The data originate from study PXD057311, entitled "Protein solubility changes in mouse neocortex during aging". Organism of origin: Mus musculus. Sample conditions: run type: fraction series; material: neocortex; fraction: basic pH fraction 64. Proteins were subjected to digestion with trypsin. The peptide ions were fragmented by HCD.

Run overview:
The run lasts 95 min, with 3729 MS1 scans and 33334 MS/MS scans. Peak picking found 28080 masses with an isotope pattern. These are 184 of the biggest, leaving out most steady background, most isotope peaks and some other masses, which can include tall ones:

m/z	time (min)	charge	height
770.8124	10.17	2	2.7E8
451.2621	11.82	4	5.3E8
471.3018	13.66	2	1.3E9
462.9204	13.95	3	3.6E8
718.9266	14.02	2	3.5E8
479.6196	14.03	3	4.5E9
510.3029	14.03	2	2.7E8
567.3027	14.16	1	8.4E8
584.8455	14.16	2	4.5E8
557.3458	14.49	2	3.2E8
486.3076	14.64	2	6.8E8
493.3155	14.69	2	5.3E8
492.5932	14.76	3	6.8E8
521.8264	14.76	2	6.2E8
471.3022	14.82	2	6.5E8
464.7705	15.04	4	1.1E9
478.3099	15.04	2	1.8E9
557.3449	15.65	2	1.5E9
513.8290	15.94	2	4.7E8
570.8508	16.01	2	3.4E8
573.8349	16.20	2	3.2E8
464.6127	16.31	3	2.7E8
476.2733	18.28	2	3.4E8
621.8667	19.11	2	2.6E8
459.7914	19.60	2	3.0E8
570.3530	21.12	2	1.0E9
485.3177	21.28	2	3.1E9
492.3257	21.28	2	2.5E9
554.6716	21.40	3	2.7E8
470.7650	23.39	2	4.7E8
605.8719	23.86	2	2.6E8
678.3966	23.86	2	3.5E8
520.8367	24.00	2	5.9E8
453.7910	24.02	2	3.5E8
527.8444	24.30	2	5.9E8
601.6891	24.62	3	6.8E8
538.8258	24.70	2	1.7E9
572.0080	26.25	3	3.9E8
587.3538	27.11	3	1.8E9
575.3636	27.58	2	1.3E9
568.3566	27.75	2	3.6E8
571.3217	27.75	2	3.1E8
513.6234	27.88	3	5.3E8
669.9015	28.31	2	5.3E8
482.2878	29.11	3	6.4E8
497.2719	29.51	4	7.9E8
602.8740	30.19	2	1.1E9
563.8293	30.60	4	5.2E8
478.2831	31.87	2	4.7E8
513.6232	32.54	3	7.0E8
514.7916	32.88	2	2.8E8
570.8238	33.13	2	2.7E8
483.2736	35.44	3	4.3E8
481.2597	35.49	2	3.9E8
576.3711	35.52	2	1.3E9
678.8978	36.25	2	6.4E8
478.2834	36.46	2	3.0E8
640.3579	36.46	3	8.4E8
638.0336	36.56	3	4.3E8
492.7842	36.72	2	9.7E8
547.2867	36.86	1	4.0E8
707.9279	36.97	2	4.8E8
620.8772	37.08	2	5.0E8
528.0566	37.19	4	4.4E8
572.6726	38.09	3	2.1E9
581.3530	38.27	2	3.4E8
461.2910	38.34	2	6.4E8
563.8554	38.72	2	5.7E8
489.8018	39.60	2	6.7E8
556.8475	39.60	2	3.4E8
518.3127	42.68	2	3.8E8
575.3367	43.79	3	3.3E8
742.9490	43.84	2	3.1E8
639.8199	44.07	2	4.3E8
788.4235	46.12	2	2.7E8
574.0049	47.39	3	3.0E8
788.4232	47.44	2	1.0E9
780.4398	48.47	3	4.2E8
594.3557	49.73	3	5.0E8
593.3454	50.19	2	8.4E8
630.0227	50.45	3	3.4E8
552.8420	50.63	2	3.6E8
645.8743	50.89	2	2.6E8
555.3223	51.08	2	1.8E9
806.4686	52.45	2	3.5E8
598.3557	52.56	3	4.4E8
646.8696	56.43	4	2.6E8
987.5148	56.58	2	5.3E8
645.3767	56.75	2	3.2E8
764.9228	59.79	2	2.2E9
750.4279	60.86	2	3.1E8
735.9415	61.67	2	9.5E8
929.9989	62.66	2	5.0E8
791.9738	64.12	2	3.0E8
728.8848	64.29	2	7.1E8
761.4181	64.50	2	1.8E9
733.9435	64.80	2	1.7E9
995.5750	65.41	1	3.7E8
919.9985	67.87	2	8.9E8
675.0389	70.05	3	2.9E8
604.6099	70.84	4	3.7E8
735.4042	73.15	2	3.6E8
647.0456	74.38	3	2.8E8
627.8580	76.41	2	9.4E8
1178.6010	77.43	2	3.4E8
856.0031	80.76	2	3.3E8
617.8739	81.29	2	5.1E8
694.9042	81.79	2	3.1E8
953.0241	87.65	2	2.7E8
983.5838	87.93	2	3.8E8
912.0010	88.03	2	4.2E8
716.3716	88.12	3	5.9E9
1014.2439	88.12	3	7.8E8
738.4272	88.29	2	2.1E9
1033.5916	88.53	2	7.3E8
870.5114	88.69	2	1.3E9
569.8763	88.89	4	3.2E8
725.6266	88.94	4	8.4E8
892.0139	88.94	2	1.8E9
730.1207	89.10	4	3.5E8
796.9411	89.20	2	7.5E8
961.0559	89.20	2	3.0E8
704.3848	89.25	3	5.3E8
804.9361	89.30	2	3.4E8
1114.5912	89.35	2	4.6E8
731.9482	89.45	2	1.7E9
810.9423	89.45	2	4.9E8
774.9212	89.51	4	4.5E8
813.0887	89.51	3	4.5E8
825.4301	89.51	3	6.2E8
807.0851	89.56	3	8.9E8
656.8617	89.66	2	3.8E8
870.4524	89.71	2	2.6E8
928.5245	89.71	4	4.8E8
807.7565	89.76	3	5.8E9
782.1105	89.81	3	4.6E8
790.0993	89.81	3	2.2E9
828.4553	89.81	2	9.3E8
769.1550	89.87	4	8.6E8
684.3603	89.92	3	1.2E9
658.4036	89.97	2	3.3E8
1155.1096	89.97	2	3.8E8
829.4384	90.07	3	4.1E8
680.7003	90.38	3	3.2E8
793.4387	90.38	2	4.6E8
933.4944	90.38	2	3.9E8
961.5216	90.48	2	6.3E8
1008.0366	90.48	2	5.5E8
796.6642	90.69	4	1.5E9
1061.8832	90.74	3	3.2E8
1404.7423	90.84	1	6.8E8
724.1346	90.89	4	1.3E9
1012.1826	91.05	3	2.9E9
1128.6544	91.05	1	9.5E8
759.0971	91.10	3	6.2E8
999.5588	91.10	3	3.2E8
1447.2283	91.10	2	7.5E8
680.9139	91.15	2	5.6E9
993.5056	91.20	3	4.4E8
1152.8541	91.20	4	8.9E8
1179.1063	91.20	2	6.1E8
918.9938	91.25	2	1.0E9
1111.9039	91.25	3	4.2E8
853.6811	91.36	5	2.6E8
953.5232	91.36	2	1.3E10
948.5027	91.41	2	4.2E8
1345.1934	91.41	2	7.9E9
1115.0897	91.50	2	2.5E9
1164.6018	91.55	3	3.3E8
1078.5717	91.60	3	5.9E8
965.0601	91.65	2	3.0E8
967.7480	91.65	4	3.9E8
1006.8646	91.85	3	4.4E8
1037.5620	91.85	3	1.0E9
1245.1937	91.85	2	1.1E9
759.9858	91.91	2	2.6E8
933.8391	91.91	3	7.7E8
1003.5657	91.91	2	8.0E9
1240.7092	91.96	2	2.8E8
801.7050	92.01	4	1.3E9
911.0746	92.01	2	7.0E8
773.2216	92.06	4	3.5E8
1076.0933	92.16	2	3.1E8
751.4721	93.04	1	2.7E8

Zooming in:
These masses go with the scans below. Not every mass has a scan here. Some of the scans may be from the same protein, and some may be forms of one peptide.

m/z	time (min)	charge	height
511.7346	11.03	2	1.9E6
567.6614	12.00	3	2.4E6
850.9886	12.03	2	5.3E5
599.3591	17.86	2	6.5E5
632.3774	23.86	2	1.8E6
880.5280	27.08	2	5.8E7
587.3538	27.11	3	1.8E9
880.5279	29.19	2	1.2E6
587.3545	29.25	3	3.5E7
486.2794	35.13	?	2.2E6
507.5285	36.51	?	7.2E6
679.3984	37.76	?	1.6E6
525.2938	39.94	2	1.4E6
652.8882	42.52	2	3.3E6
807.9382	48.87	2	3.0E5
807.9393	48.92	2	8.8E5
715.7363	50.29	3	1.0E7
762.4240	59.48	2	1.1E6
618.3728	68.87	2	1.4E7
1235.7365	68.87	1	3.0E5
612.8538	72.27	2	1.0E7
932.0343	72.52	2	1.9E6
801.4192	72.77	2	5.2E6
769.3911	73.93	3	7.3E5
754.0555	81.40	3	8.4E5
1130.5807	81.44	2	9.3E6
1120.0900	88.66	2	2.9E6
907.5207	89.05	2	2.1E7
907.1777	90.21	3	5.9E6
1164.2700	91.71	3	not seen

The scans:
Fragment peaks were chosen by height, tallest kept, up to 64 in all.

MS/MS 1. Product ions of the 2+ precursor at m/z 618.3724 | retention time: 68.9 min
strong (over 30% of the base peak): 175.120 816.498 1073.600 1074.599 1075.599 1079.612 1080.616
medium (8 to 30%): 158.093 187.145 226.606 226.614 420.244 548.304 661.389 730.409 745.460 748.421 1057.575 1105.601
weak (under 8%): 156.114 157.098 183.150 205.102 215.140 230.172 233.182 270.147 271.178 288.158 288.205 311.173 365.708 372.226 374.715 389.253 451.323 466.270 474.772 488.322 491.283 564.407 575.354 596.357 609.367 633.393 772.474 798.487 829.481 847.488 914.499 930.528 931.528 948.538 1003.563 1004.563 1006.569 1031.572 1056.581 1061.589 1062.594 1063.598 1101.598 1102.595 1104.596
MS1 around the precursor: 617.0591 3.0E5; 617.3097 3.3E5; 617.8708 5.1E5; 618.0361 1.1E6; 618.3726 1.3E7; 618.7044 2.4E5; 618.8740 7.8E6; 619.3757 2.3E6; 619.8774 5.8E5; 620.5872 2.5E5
Annotation: 175.120 (y1 +R) | 288.205 (y2 +L) | 389.253 (y3 +T) | 488.322 (y4 +V) | 575.354 (y5 +S) | 745.460 (y7 +GL) | 816.498 (y8 +A) | 420.244 (b1 +(+304.21)-D) | 491.283 (b2 +A) | 548.304 (b3 +G) | 661.389 (b4 +L) | 748.421 (b5 +S) | 847.488 (b6 +V) | 948.538 (b7 +T) | 158.093 (y1-NH3) | 271.178 (y2-NH3) | 372.226 (y3-NH3) | 798.487 (y8-H2O) | 730.409 (b5-H2O) | 829.481 (b6-H2O) | 930.528 (b7-H2O) | 633.393 (a4) | 609.367 (p-H2O^2+) | 270.147 (internal SVT-H2O) | 288.158 (internal SVT) | 931.528 (b7-H2O isotope)
Hits:
1. (+304.21)-DAGLSVTLR (99%)
Protein: Membrane-associated guanylate kinase, WW and PDZ domain-containing protein 2 (Magi2, Q9WVQ1)

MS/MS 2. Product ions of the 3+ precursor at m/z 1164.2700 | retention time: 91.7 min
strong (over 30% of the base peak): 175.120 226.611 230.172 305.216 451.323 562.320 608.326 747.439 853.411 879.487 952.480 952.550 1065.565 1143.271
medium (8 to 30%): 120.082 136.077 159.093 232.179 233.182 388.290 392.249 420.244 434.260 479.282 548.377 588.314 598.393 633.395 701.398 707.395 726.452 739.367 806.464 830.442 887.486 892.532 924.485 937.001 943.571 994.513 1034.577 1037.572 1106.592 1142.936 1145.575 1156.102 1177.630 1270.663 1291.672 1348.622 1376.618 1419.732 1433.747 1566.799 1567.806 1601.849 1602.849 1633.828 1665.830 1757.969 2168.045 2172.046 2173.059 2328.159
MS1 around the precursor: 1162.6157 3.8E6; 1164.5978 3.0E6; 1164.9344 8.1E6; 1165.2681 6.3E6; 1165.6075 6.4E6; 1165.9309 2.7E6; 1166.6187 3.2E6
Annotation: 175.120 (y1 +R) | 588.314 (y6) | 701.398 (y7 +L) | 830.442 (y8 +E) | 1106.592 (y10 +YL) | 1177.630 (y11 +A) | 1291.672 (y12 +N) | 1419.732 (y13 +Q) | 1566.799 (y14 +F) | 434.260 (b1 +(+304.21)-E) | 562.320 (b2 +Q) | 887.486 (b5 +PLD) | 1145.575 (b7 +EE) | 1142.936 (p-CH4SO^3+) | 633.395 (internal K(+304.21)EA) | 120.082 (imm. F) | 136.077 (imm. Y) | 305.216 (tag ion) | 1143.271 (p-CH4SO^3+ isotope) | 1567.806 (y14 isotope)
Hits:
1. (+304.21)-EQPLDEEM(+15.99)K(+304.21)EAFQNAYLELGGLGER (99%)
Protein: Sodium/potassium-transporting ATPase subunit alpha-3 (Atp1a3, Q6PIC6)

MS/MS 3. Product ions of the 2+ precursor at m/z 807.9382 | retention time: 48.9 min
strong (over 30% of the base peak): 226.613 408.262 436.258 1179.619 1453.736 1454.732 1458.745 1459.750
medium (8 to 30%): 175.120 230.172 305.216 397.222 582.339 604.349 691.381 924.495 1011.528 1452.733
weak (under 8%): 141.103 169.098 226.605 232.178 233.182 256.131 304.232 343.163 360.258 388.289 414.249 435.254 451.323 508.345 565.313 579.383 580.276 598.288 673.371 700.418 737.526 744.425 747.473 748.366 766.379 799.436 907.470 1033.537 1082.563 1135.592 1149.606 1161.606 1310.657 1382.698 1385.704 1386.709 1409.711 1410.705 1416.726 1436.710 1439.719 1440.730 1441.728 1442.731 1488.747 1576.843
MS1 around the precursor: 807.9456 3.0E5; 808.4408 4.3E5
Annotation: 175.120 (y1 +R) | 414.249 (y4 +PAA) | 582.339 (y6 +PA) | 924.495 (y10) | 1011.528 (y11 +S) | 1082.563 (y12 +A) | 1179.619 (y13 +P) | 436.258 (b1 +(+304.21)-M) | 604.349 (b3 +PA) | 691.381 (b4 +S) | 1033.537 (b8) | 397.222 (y4-NH3) | 565.313 (y6-NH3) | 907.470 (y10-NH3) | 1161.606 (y13-H2O) | 673.371 (b4-H2O) | 408.262 (a1) | 141.103 (internal PA-CO) | 169.098 (internal PA) | 256.131 (internal PAS) | 343.163 (internal ASPS) | 305.216 (tag ion)
Hits:
1. (+304.21)-MPASPSGTPAPAAR (99%)
Protein: Nephrocystin-4 (Nphp4, P59240)

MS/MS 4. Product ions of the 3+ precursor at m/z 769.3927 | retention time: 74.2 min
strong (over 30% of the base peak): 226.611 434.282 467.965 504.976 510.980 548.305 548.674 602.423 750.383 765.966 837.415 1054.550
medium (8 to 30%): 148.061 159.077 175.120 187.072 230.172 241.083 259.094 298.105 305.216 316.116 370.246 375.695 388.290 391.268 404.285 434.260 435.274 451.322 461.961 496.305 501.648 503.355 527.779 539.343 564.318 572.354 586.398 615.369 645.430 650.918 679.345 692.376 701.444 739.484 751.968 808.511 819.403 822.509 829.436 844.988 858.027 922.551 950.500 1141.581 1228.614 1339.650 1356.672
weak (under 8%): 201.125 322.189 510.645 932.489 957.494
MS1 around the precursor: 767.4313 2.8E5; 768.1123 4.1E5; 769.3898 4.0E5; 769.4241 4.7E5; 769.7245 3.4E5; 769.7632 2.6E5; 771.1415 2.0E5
Annotation: 175.120 (y1 +R) | 322.189 (y2 +F) | 435.274 (y3 +L) | 564.318 (y4 +E) | 692.376 (y5 +Q) | 829.436 (y6 +H) | 957.494 (y7 +Q) | 1054.550 (y8 +P) | 527.779 (y8^2+) | 1141.581 (y9 +S) | 1228.614 (y10 +S) | 1356.672 (y11 +Q) | 434.260 (b1 +(+304.21)-E) | 548.305 (b2 +N) | 679.345 (b3 +M) | 750.383 (b4 +A) | 837.415 (b5 +S) | 950.500 (b6 +L) | 1339.650 (y11-NH3) | 819.403 (b5-H2O) | 932.489 (b6-H2O) | 305.216 (tag ion)
Hits:
1. (+304.21)-ENMASLQSSPQHQELFR (99%)
Protein: Very long-chain specific acyl-CoA dehydrogenase, mitochondrial (Acadvl, P50544)

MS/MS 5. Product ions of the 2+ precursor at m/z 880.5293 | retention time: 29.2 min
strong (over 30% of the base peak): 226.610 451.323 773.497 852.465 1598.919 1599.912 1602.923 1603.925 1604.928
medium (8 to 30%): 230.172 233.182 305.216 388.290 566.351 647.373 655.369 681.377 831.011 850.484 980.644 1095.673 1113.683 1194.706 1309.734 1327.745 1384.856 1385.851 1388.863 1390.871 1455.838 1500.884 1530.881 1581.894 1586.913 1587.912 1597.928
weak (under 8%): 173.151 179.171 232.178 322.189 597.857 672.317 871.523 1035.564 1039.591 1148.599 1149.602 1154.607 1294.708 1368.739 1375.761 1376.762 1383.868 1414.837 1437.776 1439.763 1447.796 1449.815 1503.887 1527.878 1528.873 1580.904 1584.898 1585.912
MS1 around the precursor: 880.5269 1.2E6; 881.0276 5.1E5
Annotation: 451.323 (y1 +K(+304.21)) | 566.351 (y2 +D) | 681.377 (y3 +D) | 1113.683 (y4 +K(+304.21)) | 773.497 (y5^2+ +K(+304.21)) | 831.011 (y6^2+ +D) | 647.373 (b3 +(+42.01)-GDK(+304.21)) | 1194.706 (b5 +K(+304.21)D) | 597.857 (b5^2+) | 1309.734 (b6 +D) | 655.369 (b6^2+) | 1095.673 (y4-H2O) | 871.523 (p-H2O^2+) | 980.644 (internal DK(+304.21)K(+304.21)) | 305.216 (tag ion)
Hits:
1. (+42.01)-GDK(+304.21)K(+304.21)DDK(+304.21) (99%)
Protein: Sodium/potassium-transporting ATPase subunit alpha-3 (Atp1a3, Q6PIC6) (or a close relative)

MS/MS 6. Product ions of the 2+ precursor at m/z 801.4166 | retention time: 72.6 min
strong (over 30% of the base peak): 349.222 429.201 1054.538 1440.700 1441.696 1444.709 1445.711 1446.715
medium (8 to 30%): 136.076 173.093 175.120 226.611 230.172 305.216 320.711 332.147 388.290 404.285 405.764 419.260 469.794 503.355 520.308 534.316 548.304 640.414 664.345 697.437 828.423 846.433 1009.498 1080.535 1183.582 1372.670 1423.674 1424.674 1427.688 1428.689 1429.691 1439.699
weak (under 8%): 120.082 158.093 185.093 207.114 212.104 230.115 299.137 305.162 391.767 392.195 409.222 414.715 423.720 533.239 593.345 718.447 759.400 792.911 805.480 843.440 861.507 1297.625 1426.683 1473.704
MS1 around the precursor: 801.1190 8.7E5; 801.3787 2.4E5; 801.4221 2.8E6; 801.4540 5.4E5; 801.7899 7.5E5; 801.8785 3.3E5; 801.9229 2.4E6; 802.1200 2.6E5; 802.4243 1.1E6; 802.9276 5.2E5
Annotation: 175.120 (y1 +R) | 409.222 (y3 +SF) | 593.345 (y5 +AI) | 843.440 (y7 +SY) | 1054.538 (y9 +PN) | 1183.582 (y10 +E) | 419.260 (b1 +(+304.21)-N) | 548.304 (b2 +E) | 759.400 (b4 +PN) | 846.433 (b5 +S) | 1009.498 (b6 +Y) | 1080.535 (b7 +A) | 158.093 (y1-NH3) | 305.162 (y2-NH3) | 392.195 (y3-NH3) | 828.423 (b5-H2O) | 520.308 (a2) | 792.911 (p-NH3^2+) | 299.137 (internal PNS) | 533.239 (internal PNSYA) | 120.082 (imm. F) | 136.076 (imm. Y) | 305.216 (tag ion)
Hits:
1. (+304.21)-NEPNSYAISFR (90%)
Protein: 1-phosphatidylinositol 4,5-bisphosphate phosphodiesterase gamma-1 (Plcg1, Q62077)
Looks chimeric with: (+304.21)-VVHGLQETSGEVK(+304.21)PPSE (3+, m/z 801.12): 332.147 (y3) | 429.201 (y4) | 503.355 (b2) | 640.414 (b3) | 697.437 (b4) | 861.507 (y5)

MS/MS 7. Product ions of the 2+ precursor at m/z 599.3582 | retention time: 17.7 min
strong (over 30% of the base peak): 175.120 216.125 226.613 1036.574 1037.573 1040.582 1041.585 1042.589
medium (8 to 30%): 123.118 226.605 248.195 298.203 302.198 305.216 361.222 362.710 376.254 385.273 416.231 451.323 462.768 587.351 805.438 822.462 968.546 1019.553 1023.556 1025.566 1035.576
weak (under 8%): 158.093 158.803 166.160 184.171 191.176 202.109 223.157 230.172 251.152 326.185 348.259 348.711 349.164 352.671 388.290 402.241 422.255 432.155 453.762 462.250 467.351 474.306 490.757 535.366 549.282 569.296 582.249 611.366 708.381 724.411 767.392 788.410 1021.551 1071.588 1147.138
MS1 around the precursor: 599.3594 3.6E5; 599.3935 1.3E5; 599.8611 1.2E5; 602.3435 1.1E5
Annotation: 175.120 (y1 +R) | 361.222 (y3 +SV) | 474.306 (y4 +L) | 611.366 (y5 +H) | 822.462 (y7 +PN) | 376.254 (b1 +(+304.21)-A) | 587.351 (b3 +PN) | 724.411 (b4 +H) | 362.710 (b4^2+) | 462.768 (b6^2+ +LS) | 158.093 (y1-NH3) | 708.381 (y6-NH3) | 805.438 (y7-NH3) | 453.762 (b6-H2O^2+) | 348.259 (a1) | 305.216 (tag ion)
Hits:
1. (+304.21)-APNHLSVR (99%)
Protein: Probable N-acetyltransferase 14 (Nat14, Q8BVG8)

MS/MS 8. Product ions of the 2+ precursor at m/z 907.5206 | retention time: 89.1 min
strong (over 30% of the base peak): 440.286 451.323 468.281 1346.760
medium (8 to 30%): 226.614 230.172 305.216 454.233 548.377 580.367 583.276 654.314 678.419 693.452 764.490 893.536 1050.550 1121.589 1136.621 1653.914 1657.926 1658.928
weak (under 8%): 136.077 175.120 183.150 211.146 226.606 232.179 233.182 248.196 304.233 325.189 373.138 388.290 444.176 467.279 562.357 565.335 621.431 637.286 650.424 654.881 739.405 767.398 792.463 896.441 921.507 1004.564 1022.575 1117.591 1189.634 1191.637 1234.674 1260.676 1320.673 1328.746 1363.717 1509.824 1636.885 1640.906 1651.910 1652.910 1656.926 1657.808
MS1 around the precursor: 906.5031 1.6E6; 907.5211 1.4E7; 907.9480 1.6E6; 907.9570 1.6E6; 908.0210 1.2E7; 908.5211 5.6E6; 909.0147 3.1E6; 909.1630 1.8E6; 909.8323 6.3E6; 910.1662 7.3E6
Annotation: 451.323 (y1 +K(+304.21)) | 580.367 (y2 +E) | 693.452 (y3 +L) | 764.490 (y4 +A) | 893.536 (y5 +E) | 1022.575 (y6 +E) | 1136.621 (y7 +N) | 1346.760 (y9 +PI) | 468.281 (b1 +(+304.21)-Y) | 565.335 (b2 +P) | 678.419 (b3 +I) | 792.463 (b4 +N) | 921.507 (b5 +E) | 1050.550 (b6 +E) | 1121.589 (b7 +A) | 1234.674 (b8 +L) | 1363.717 (b9 +E) | 562.357 (y2-H2O) | 1004.564 (y6-H2O) | 1328.746 (y9-H2O) | 440.286 (a1) | 650.424 (a3) | 183.150 (internal PI-CO) | 211.146 (internal PI) | 325.189 (internal PIN) | 373.138 (internal NEE) | 444.176 (internal NEEA) | 454.233 (internal PINE) | 583.276 (internal PINEE) | 654.314 (internal PINEEA) | 136.077 (imm. Y) | 305.216 (tag ion)
Hits:
1. (+304.21)-YPINEEALEK(+304.21) (99%)
Protein: 1-phosphatidylinositol 4,5-bisphosphate phosphodiesterase gamma-1 (Plcg1, Q62077)

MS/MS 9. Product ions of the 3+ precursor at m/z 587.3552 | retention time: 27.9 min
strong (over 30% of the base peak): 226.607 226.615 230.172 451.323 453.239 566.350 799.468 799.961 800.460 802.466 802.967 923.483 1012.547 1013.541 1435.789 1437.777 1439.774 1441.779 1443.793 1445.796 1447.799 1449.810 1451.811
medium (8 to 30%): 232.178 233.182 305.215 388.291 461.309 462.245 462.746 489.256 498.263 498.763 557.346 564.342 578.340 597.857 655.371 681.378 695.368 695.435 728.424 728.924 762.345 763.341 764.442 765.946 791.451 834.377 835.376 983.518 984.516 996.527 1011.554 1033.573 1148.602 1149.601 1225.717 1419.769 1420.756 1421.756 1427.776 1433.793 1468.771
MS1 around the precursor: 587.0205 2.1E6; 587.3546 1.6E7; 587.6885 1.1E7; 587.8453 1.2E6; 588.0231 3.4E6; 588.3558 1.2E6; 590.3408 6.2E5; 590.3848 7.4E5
Same neutral mass as scan 5, at another charge. Recurring here: that scan's b5^2+, b6^2+, y1, y2 and y3.
Annotation: 451.323 (y1 +K(+304.21)) | 566.350 (y2 +D) | 681.378 (y3 +D) | 557.346 (y4^2+ +K(+304.21)) | 597.857 (b5^2+) | 655.371 (b6^2+ +D) | 305.215 (tag ion)
Hits:
1. (+42.01)-GDK(+304.21)K(+304.21)DDK(+304.21) (90%)
Protein: Sodium/potassium-transporting ATPase subunit alpha-3 (Atp1a3, Q6PIC6) (or a close relative)

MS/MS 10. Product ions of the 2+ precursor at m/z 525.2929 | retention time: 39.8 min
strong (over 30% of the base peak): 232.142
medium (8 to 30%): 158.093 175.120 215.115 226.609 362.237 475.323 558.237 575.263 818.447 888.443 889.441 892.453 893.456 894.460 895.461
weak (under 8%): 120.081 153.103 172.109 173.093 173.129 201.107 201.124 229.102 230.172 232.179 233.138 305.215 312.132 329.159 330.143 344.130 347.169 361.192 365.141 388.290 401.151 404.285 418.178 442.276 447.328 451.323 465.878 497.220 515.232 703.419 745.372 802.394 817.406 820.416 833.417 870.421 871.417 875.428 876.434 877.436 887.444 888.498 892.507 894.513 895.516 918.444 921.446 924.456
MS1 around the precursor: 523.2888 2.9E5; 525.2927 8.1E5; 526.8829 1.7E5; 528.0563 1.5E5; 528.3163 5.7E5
Annotation: 175.120 (y1 +R) | 232.142 (y2 +G) | 347.169 (y3 +D) | 575.263 (y5 +PM) | 362.237 (b1 +(+304.21)-G) | 475.323 (b2 +L) | 703.419 (b4 +PM) | 818.447 (b5 +D) | 158.093 (y1-NH3) | 215.115 (y2-NH3) | 329.159 (y3-H2O) | 330.143 (y3-NH3) | 558.237 (y5-NH3) | 447.328 (a2) | 201.107 (internal PM-CO) | 229.102 (internal PM) | 344.130 (internal PMD) | 401.151 (internal PMDG) | 305.215 (tag ion)
Hits:
1. (+304.21)-GLPMDGR (98%)
Protein: Cleavage stimulation factor subunit 2 tau variant (Cstf2t, Q8C7E9)

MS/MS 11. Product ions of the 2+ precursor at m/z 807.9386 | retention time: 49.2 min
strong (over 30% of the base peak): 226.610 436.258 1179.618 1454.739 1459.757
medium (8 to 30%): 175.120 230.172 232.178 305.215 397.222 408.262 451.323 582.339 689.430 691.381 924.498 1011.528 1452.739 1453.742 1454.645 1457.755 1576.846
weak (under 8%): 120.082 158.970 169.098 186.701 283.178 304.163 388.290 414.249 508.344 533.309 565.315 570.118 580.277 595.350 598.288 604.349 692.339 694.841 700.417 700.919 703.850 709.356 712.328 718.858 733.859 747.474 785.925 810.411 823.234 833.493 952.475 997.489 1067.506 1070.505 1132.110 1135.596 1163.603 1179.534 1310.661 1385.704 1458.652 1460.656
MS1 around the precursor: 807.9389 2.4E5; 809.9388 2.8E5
The same precursor as scan 3 and at about the same time. Shared peaks include scan 3's b3, b4, y1, y4, y6, y10, y11 and y13.
Annotation: 175.120 (y1 +R) | 414.249 (y4 +PAA) | 582.339 (y6 +PA) | 924.498 (y10) | 1011.528 (y11 +S) | 1179.618 (y13 +PA) | 436.258 (b1 +(+304.21)-M) | 533.309 (b2 +P) | 604.349 (b3 +A) | 691.381 (b4 +S) | 397.222 (y4-NH3) | 565.315 (y6-NH3) | 810.411 (y9-NH3) | 408.262 (a1) | 305.215 (tag ion)
Hits:
1. (+304.21)-MPASPSGTPAPAAR (99%)
Protein: Nephrocystin-4 (Nphp4, P59240)

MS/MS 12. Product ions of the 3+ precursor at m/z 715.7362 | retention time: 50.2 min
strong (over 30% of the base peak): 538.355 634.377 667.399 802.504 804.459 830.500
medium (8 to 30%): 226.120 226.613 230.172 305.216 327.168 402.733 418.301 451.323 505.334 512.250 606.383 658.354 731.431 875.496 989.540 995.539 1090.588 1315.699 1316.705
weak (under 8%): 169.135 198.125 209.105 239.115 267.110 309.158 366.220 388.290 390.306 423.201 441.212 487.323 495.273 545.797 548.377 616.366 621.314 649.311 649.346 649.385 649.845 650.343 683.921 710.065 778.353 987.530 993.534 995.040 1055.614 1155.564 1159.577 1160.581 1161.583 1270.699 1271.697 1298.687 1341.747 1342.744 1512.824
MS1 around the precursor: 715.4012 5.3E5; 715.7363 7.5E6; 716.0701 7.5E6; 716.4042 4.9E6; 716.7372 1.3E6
Annotation: 451.323 (y1 +K(+304.21)) | 538.355 (y2 +S) | 667.399 (y3 +E) | 804.459 (y4 +H) | 402.733 (y4^2+) | 875.496 (y5 +A) | 989.540 (y6 +N) | 495.273 (y6^2+) | 1090.588 (y7 +T) | 545.797 (y7^2+) | 1315.699 (y9 +PQ) | 658.354 (y9^2+) | 418.301 (b1 +(+304.21)-L) | 505.334 (b2 +S) | 634.377 (b3 +E) | 731.431 (b4 +P) | 830.500 (b5 +V) | 1055.614 (b7 +PQ) | 1270.699 (b9 +TN) | 1341.747 (b10 +A) | 649.385 (y3-H2O) | 649.346 (y9-H2O^2+) | 649.845 (y9-NH3^2+) | 487.323 (b2-H2O) | 616.366 (b3-H2O) | 390.306 (a1) | 606.383 (a3) | 802.504 (a5) | 710.065 (p-NH3^3+) | 198.125 (internal PQ-CO) | 209.105 (internal AH) | 226.120 (internal PQ) | 239.115 (internal HE-CO) | 267.110 (internal HE) | 309.158 (internal PQT-H2O) | 327.168 (internal PQT) | 441.212 (internal PQTN) | 512.250 (internal PQTNA) | 649.311 (internal PQTNAH) | 305.216 (tag ion) | 650.343 (y9-NH3^2+ isotope) | 1271.697 (b9 isotope) | 1316.705 (y9 isotope) | 1342.744 (b10 isotope)
Hits:
1. (+304.21)-LSEPVPQTNAHESK(+304.21) (99%)
Protein: 1-phosphatidylinositol 4,5-bisphosphate phosphodiesterase gamma-1 (Plcg1, Q62077)

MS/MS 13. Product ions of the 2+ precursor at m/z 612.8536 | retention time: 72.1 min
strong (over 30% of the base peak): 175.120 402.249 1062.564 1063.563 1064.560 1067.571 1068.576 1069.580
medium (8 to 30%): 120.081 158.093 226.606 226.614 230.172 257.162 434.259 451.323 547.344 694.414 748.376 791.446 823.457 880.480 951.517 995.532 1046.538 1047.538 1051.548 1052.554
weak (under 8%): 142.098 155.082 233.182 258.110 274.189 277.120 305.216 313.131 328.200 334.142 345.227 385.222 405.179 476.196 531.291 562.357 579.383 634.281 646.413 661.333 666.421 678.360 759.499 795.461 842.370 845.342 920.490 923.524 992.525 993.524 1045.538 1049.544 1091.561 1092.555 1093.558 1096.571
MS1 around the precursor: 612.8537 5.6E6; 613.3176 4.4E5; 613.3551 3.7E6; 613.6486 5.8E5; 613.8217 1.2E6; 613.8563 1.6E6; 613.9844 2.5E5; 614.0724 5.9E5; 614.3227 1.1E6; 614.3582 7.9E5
Annotation: 175.120 (y1 +R) | 274.189 (y2 +V) | 345.227 (y3 +A) | 402.249 (y4 +G) | 531.291 (y5 +E) | 678.360 (y6 +F) | 791.446 (y7 +L) | 434.259 (b1 +(+304.21)-E) | 547.344 (b2 +L) | 694.414 (b3 +F) | 823.457 (b4 +E) | 880.480 (b5 +G) | 951.517 (b6 +A) | 158.093 (y1-NH3) | 257.162 (y2-NH3) | 328.200 (y3-NH3) | 385.222 (y4-NH3) | 661.333 (y6-NH3) | 666.421 (a3) | 795.461 (a4) | 923.524 (a6) | 258.110 (internal EGA) | 334.142 (internal FEG) | 405.179 (internal FEGA) | 120.081 (imm. F) | 305.216 (tag ion)
Hits:
1. (+304.21)-ELFEGAVR (99%)
Protein: GTP-binding protein REM 2 (Rem2, Q8VEL9)

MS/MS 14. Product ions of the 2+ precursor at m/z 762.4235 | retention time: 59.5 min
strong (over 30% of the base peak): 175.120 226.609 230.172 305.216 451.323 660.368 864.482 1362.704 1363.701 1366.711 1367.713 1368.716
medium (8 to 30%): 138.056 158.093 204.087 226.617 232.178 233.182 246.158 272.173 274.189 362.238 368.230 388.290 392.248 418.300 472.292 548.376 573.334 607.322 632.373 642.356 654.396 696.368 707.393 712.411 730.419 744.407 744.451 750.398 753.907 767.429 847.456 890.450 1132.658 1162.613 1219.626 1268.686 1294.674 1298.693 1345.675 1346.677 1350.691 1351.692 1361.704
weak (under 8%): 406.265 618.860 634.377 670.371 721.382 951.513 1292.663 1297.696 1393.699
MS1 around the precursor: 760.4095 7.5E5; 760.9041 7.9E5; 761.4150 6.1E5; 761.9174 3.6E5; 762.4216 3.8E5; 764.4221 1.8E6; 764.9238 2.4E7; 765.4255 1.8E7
Annotation: 175.120 (y1 +R) | 670.371 (y6) | 767.429 (y7 +P) | 864.482 (y8 +P) | 1162.613 (y11 +PNS) | 362.238 (b1 +(+304.21)-G) | 573.334 (b3 +PN) | 660.368 (b4 +S) | 158.093 (y1-NH3) | 368.230 (y3-NH3) | 750.398 (y7-NH3) | 847.456 (y8-NH3) | 642.356 (b4-H2O) | 1219.626 (b10-NH3) | 632.373 (a4) | 753.907 (p-NH3^2+) | 305.216 (tag ion)
Hits:
1. (+304.21)-GPNSPPPGMPLR (99%)
Protein: ATPase PAAT (Paat, Q9D2Q3)

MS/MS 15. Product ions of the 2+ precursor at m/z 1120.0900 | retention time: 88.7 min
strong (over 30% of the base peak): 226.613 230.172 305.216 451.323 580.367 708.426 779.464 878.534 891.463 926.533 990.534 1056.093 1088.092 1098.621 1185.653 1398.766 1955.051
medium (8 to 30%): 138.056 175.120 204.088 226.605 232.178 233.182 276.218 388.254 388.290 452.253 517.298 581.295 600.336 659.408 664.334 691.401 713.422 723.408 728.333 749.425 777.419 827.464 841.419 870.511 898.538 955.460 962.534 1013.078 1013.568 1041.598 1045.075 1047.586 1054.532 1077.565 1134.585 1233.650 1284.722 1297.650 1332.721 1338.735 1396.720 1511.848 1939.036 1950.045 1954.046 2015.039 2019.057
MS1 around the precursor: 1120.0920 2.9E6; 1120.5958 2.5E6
Annotation: 451.323 (y1 +K(+304.21)) | 580.367 (y2 +E) | 708.426 (y3 +Q) | 779.464 (y4 +A) | 878.534 (y5 +V) | 1041.598 (y6 +Y) | 1098.621 (y7 +G) | 1185.653 (y8 +S) | 1284.722 (y9 +V) | 1398.766 (y10 +N) | 1511.848 (y11 +I) | 452.253 (b1 +(+304.21)-M(+15.99)) | 581.295 (b2 +E) | 728.333 (b3 +M(+15.99)) | 841.419 (b4 +I) | 955.460 (b5 +N) | 1054.532 (b6 +V) | 691.401 (y3-NH3) | 517.298 (b2-CH4SO) | 664.334 (b3-CH4SO) | 777.419 (b4-CH4SO) | 891.463 (b5-CH4SO) | 990.534 (b6-CH4SO) | 1077.565 (b7-CH4SO) | 1134.585 (b8-CH4SO) | 1297.650 (b9-CH4SO) | 1396.720 (b10-CH4SO) | 1088.092 (p-CH4SO^2+) | 305.216 (tag ion)
Hits:
1. (+304.21)-M(+15.99)EM(+15.99)INVSGYVAQEK(+304.21) (99%)
Protein: Lon protease homolog, mitochondrial (Lonp1, Q8CGK3)

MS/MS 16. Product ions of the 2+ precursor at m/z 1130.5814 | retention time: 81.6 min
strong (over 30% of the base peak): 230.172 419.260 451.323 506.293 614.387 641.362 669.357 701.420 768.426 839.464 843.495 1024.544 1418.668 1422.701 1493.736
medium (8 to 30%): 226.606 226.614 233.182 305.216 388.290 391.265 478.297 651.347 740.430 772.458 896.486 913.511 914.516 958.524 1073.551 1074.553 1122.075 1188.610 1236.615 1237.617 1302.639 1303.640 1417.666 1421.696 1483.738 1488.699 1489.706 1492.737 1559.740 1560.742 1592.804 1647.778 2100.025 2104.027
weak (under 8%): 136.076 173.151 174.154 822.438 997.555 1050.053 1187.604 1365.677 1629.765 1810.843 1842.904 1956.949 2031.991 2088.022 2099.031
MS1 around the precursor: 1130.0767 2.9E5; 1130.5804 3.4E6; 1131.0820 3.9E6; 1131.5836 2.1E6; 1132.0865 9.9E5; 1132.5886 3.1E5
Annotation: 451.323 (y1 +K(+304.21)) | 614.387 (y2 +Y) | 701.420 (y3 +S) | 772.458 (y4 +A) | 843.495 (y5 +A) | 958.524 (y6 +D) | 1073.551 (y7 +D) | 1236.615 (y8 +Y) | 1421.696 (y10 +GQ) | 1492.737 (y11 +A) | 419.260 (b1 +(+304.21)-N) | 506.293 (b2 +S) | 669.357 (b3 +Y) | 768.426 (b4 +V) | 839.464 (b5 +A) | 896.486 (b6 +G) | 1024.544 (b7 +Q) | 1187.604 (b8 +Y) | 1302.639 (b9 +D) | 1417.666 (b10 +D) | 1488.699 (b11 +A) | 1559.740 (b12 +A) | 651.347 (b3-H2O) | 822.438 (b5-NH3) | 391.265 (a1) | 478.297 (a2) | 641.362 (a3) | 740.430 (a4) | 1122.075 (p-NH3^2+) | 136.076 (imm. Y) | 305.216 (tag ion) | 1074.553 (y7 isotope) | 1188.610 (b8 isotope) | 1237.617 (y8 isotope) | 1418.668 (b10 isotope) | 1560.742 (b12 isotope)
Hits:
1. (+304.21)-NSYVAGQYDDAASYK(+304.21) (99%)
Protein: Glucose-6-phosphate 1-dehydrogenase X (G6pdx, Q00612)

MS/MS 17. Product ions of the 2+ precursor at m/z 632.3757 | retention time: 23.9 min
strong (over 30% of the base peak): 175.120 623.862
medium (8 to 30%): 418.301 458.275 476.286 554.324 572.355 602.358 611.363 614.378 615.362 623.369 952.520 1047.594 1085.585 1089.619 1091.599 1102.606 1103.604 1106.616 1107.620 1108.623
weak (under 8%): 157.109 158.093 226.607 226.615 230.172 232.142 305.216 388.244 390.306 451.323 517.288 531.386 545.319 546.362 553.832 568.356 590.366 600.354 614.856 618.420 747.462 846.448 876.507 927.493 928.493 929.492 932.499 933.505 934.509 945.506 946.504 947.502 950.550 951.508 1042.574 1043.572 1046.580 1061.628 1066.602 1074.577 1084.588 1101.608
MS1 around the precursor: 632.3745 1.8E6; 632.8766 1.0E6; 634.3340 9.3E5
Annotation: 175.120 (y1 +R) | 388.244 (y3 +GR) | 517.288 (y4 +E) | 846.448 (y7 +LSE) | 418.301 (b1 +(+304.21)-I) | 531.386 (b2 +L) | 618.420 (b3 +S) | 747.462 (b4 +E) | 876.507 (b5 +E) | 545.319 (b7^2+ +GR) | 157.109 (y1-H2O) | 158.093 (y1-NH3) | 390.306 (a1) | 623.369 (p-H2O^2+) | 623.862 (p-NH3^2+) | 305.216 (tag ion)
Hits:
1. (+304.21)-ILSEEGRR (99%)
Protein: Voltage-gated potassium channel subunit beta-2 (Kcnab2, P62482)

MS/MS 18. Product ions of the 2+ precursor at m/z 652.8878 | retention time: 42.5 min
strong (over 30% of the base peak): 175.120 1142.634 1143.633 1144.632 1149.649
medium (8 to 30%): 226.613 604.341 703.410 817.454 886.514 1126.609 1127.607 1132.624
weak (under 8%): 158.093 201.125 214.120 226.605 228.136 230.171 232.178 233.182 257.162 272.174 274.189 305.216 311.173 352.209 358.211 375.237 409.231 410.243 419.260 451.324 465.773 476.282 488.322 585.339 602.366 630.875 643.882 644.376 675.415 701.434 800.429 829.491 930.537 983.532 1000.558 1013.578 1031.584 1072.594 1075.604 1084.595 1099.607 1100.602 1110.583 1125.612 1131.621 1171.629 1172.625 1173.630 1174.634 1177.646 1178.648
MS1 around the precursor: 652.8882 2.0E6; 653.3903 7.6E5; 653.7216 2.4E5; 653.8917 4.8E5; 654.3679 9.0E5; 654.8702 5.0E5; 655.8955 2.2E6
Annotation: 175.120 (y1 +R) | 274.189 (y2 +V) | 375.237 (y3 +T) | 488.322 (y4 +L) | 602.366 (y5 +N) | 701.434 (y6 +V) | 829.491 (y7 +Q) | 886.514 (y8 +G) | 419.260 (b1 +(+304.21)-N) | 476.282 (b2 +G) | 604.341 (b3 +Q) | 703.410 (b4 +V) | 817.454 (b5 +N) | 930.537 (b6 +L) | 1031.584 (b7 +T) | 158.093 (y1-NH3) | 257.162 (y2-NH3) | 358.211 (y3-NH3) | 585.339 (y5-NH3) | 800.429 (b5-NH3) | 1013.578 (b7-H2O) | 675.415 (a4) | 643.882 (p-H2O^2+) | 644.376 (p-NH3^2+) | 305.216 (tag ion)
Hits:
1. (+304.21)-NGQVNLTVR (99%)
Protein: Membrane-associated guanylate kinase, WW and PDZ domain-containing protein 2 (Magi2, Q9WVQ1)

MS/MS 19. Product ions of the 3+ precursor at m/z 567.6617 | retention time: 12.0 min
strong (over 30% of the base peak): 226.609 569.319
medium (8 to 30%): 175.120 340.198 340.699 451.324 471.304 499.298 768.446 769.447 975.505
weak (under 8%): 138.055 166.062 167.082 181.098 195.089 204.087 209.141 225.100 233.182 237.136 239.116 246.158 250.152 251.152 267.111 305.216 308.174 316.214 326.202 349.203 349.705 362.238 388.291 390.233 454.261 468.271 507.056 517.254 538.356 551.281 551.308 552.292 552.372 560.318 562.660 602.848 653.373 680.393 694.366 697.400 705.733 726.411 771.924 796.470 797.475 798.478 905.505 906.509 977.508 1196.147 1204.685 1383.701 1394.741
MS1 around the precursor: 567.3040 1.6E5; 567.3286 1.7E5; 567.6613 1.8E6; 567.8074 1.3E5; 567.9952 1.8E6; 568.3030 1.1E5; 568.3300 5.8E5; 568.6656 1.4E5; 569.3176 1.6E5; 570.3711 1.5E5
Annotation: 451.324 (y1 +K(+304.21)) | 552.372 (y2 +T) | 768.446 (y4 +SE) | 905.505 (y5 +H) | 362.238 (b1 +(+304.21)-G) | 499.298 (b2 +H) | 250.152 (b2^2+) | 697.400 (b4 +PT) | 349.203 (b4^2+) | 796.470 (b5 +V) | 340.198 (b4-H2O^2+) | 471.304 (a2) | 305.216 (tag ion)
Hits:
1. (+304.21)-GHPTVHSETK(+304.21) (99%)
Protein: Disintegrin and metalloproteinase domain-containing protein 11 (Adam11, Q9R1V4)

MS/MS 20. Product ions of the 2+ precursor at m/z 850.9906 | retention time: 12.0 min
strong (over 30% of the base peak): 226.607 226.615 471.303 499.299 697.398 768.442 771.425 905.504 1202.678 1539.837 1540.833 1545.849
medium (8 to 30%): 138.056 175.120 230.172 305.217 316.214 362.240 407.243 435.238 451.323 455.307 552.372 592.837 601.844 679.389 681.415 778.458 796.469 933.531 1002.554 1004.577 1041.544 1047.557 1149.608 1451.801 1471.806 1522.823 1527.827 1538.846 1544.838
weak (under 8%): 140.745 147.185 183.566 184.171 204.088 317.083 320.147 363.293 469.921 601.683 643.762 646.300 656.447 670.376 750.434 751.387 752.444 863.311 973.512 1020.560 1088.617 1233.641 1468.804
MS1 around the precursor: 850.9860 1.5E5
Same neutral mass as scan 19, in a different charge state and at about the same time. Shared peaks include that scan's b1, b2, b4, b5, y1, y2, y4 and y5.
Annotation: 451.323 (y1 +K(+304.21)) | 552.372 (y2 +T) | 681.415 (y3 +E) | 768.442 (y4 +S) | 905.504 (y5 +H) | 1004.577 (y6 +V) | 1202.678 (y8 +PT) | 601.844 (y8^2+) | 670.376 (y9^2+ +H) | 362.240 (b1 +(+304.21)-G) | 499.299 (b2 +H) | 697.398 (b4 +PT) | 796.469 (b5 +V) | 933.531 (b6 +H) | 1020.560 (b7 +S) | 1149.608 (b8 +E) | 750.434 (y4-H2O) | 592.837 (y8-H2O^2+) | 679.389 (b4-H2O) | 778.458 (b5-H2O) | 1002.554 (b7-H2O) | 471.303 (a2) | 435.238 (internal HPTV) | 305.217 (tag ion)
Hits:
1. (+304.21)-GHPTVHSETK(+304.21) (99%)
Protein: Disintegrin and metalloproteinase domain-containing protein 11 (Adam11, Q9R1V4)

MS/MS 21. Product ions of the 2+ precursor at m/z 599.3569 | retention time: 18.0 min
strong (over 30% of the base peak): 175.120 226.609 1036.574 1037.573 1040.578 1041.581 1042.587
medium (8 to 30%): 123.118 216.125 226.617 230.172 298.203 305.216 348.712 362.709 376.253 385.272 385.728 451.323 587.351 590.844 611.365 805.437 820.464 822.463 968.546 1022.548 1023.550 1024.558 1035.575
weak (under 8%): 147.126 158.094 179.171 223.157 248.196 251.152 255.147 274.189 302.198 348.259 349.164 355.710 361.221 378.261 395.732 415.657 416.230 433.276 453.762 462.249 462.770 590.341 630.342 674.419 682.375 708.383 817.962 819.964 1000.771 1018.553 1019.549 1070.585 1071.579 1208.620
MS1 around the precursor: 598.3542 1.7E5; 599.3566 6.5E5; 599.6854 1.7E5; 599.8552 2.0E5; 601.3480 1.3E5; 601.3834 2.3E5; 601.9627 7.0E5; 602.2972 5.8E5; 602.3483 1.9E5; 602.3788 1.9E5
Same precursor as scan 7 and at about the same time. The peaks in common include scan 7's b1, b3, b4^2+, b6^2+, y1, y3, y5 and y7.
Annotation: 175.120 (y1 +R) | 274.189 (y2 +V) | 361.221 (y3 +S) | 611.365 (y5 +HL) | 822.463 (y7 +PN) | 376.253 (b1 +(+304.21)-A) | 587.351 (b3 +PN) | 362.709 (b4^2+ +H) | 462.770 (b6^2+ +LS) | 158.094 (y1-NH3) | 708.383 (y6-NH3) | 805.437 (y7-NH3) | 820.464 (b5-NH3) | 453.762 (b6-H2O^2+) | 348.259 (a1) | 590.844 (p-NH3^2+) | 349.164 (internal PNH) | 462.249 (internal PNHL) | 305.216 (tag ion)
Hits:
1. (+304.21)-APNHLSVR (99%)
Protein: Probable N-acetyltransferase 14 (Nat14, Q8BVG8)

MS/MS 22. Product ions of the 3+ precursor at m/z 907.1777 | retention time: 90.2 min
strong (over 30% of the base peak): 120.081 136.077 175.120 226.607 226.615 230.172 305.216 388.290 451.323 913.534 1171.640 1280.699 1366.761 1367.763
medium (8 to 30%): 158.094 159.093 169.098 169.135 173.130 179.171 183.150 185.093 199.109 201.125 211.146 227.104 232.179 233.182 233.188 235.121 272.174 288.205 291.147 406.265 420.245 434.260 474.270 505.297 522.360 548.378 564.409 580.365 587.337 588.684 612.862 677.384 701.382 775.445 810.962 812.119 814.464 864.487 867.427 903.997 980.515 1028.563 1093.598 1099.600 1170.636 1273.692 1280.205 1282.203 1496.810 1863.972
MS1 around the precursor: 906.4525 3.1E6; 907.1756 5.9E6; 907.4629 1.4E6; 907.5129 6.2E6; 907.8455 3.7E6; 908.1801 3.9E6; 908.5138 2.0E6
Annotation: 175.120 (y1 +R) | 288.205 (y2 +L) | 587.337 (y5 +PMA) | 701.382 (y6 +N) | 814.464 (y7 +I) | 913.534 (y8 +V) | 1028.563 (y9 +D) | 1099.600 (y10 +A) | 1170.636 (y11 +A) | 1366.761 (y13 +PV) | 434.260 (b1 +(+304.21)-E) | 505.297 (b2 +A) | 612.862 (b6^2+) | 677.384 (b7^2+ +E) | 775.445 (b9^2+ +PV) | 810.962 (b10^2+ +A) | 903.997 (b12^2+ +AD) | 158.094 (y1-NH3) | 406.265 (a1) | 305.216 (tag ion) | 1171.640 (y11 isotope) | 1367.763 (y13 isotope)
Hits:
1. (+304.21)-EAGTK(+304.21)EEPVAADVINPMALR (99%)
Protein: U4/U6.U5 tri-snRNP-associated protein 1 (Sart1, Q9Z315)

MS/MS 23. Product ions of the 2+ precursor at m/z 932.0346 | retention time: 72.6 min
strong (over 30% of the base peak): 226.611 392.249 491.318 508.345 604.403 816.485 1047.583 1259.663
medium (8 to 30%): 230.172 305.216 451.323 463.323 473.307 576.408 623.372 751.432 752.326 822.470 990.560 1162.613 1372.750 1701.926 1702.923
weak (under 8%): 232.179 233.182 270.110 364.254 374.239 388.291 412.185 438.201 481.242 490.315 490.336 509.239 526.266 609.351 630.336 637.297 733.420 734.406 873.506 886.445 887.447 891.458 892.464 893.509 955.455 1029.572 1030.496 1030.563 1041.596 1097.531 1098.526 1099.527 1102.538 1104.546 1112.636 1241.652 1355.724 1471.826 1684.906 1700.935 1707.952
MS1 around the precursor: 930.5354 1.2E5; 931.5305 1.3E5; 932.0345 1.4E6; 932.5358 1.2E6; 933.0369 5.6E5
Annotation: 451.323 (y1 +K(+304.21)) | 508.345 (y2 +G) | 623.372 (y3 +D) | 751.432 (y4 +Q) | 822.470 (y5 +A) | 893.509 (y6 +A) | 990.560 (y7 +P) | 1047.583 (y8 +G) | 1162.613 (y9 +D) | 1259.663 (y10 +P) | 630.336 (y10^2+) | 1372.750 (y11 +I) | 1471.826 (y12 +V) | 392.249 (b1 +(+304.21)-S) | 491.318 (b2 +V) | 604.403 (b3 +I) | 816.485 (b5 +PD) | 873.506 (b6 +G) | 1041.596 (b8 +PA) | 1112.636 (b9 +A) | 1355.724 (b11 +QD) | 490.336 (y2-H2O) | 733.420 (y4-H2O) | 734.406 (y4-NH3) | 1029.572 (y8-H2O) | 1030.563 (y8-NH3) | 1241.652 (y10-H2O) | 473.307 (b2-H2O) | 364.254 (a1) | 463.323 (a2) | 576.408 (a3) | 270.110 (internal PDG) | 438.201 (internal PDGPA) | 509.239 (internal PDGPAA) | 305.216 (tag ion)
Hits:
1. (+304.21)-SVIPDGPAAQDGK(+304.21) (99%)
Protein: Membrane-associated guanylate kinase, WW and PDZ domain-containing protein 2 (Magi2, Q9WVQ1)

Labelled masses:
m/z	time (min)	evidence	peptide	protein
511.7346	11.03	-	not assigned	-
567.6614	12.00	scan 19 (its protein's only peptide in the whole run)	(+304.21)-GHPTVHSETK(+304.21)	Adam11 (rests on one peptide)
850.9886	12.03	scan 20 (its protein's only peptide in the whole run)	(+304.21)-GHPTVHSETK(+304.21)	Adam11 (rests on one peptide)
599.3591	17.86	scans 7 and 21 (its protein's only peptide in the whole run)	(+304.21)-APNHLSVR	Nat14 (rests on one peptide)
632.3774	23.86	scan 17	(+304.21)-ILSEEGRR	Kcnab2
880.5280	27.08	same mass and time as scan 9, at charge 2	(+42.01)-GDK(+304.21)K(+304.21)DDK(+304.21)	Atp1a3 (or a close relative)
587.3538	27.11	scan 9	(+42.01)-GDK(+304.21)K(+304.21)DDK(+304.21)	Atp1a3 (or a close relative)
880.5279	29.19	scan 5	(+42.01)-GDK(+304.21)K(+304.21)DDK(+304.21)	Atp1a3 (or a close relative)
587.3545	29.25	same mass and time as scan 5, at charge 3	(+42.01)-GDK(+304.21)K(+304.21)DDK(+304.21)	Atp1a3 (or a close relative)
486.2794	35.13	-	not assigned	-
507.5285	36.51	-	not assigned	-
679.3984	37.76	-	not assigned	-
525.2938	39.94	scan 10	(+304.21)-GLPMDGR	Cstf2t
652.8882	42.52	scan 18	(+304.21)-NGQVNLTVR	Magi2
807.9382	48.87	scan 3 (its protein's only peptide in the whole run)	(+304.21)-MPASPSGTPAPAAR	Nphp4 (rests on one peptide)
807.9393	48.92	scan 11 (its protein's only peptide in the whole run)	(+304.21)-MPASPSGTPAPAAR	Nphp4 (rests on one peptide)
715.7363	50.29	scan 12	(+304.21)-LSEPVPQTNAHESK(+304.21)	Plcg1
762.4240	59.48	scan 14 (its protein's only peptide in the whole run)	(+304.21)-GPNSPPPGMPLR	Paat (rests on one peptide)
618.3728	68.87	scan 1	(+304.21)-DAGLSVTLR	Magi2
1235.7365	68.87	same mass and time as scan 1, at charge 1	(+304.21)-DAGLSVTLR	Magi2
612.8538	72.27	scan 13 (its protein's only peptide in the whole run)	(+304.21)-ELFEGAVR	Rem2 (rests on one peptide)
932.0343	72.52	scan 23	(+304.21)-SVIPDGPAAQDGK(+304.21)	Magi2
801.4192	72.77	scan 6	(+304.21)-NEPNSYAISFR	Plcg1
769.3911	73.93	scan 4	(+304.21)-ENMASLQSSPQHQELFR	Acadvl
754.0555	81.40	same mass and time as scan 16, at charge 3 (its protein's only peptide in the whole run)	(+304.21)-NSYVAGQYDDAASYK(+304.21)	G6pdx (rests on one peptide)
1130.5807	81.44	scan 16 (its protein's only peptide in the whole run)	(+304.21)-NSYVAGQYDDAASYK(+304.21)	G6pdx (rests on one peptide)
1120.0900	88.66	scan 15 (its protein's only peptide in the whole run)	(+304.21)-M(+15.99)EM(+15.99)INVSGYVAQEK(+304.21)	Lonp1 (rests on one peptide)
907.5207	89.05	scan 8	(+304.21)-YPINEEALEK(+304.21)	Plcg1
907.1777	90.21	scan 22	(+304.21)-EAGTK(+304.21)EEPVAADVINPMALR	Sart1
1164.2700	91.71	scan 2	(+304.21)-EQPLDEEM(+15.99)K(+304.21)EAFQNAYLELGGLGER	Atp1a3

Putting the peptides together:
- Scans 1, 18 and 23: 3 peptides of Membrane-associated guanylate kinase, WW and PDZ domain-containing protein 2 (Magi2, Q9WVQ1). These scans cover residues 453-465, 850-858 and 996-1004 of its 1275 residues.
- Scans 2, 5 and 9: 2 peptides of Sodium/potassium-transporting ATPase subunit alpha-3 (Atp1a3, Q6PIC6). These scans cover residues 2-8 and 517-541 of its 1013 residues. 1 of the peptides could also come from a close relative.
- Scans 6, 8 and 12: 3 peptides of 1-phosphatidylinositol 4,5-bisphosphate phosphodiesterase gamma-1 (Plcg1, Q62077). These scans cover residues 653-666, 697-707 and 754-763 of its 1302 residues.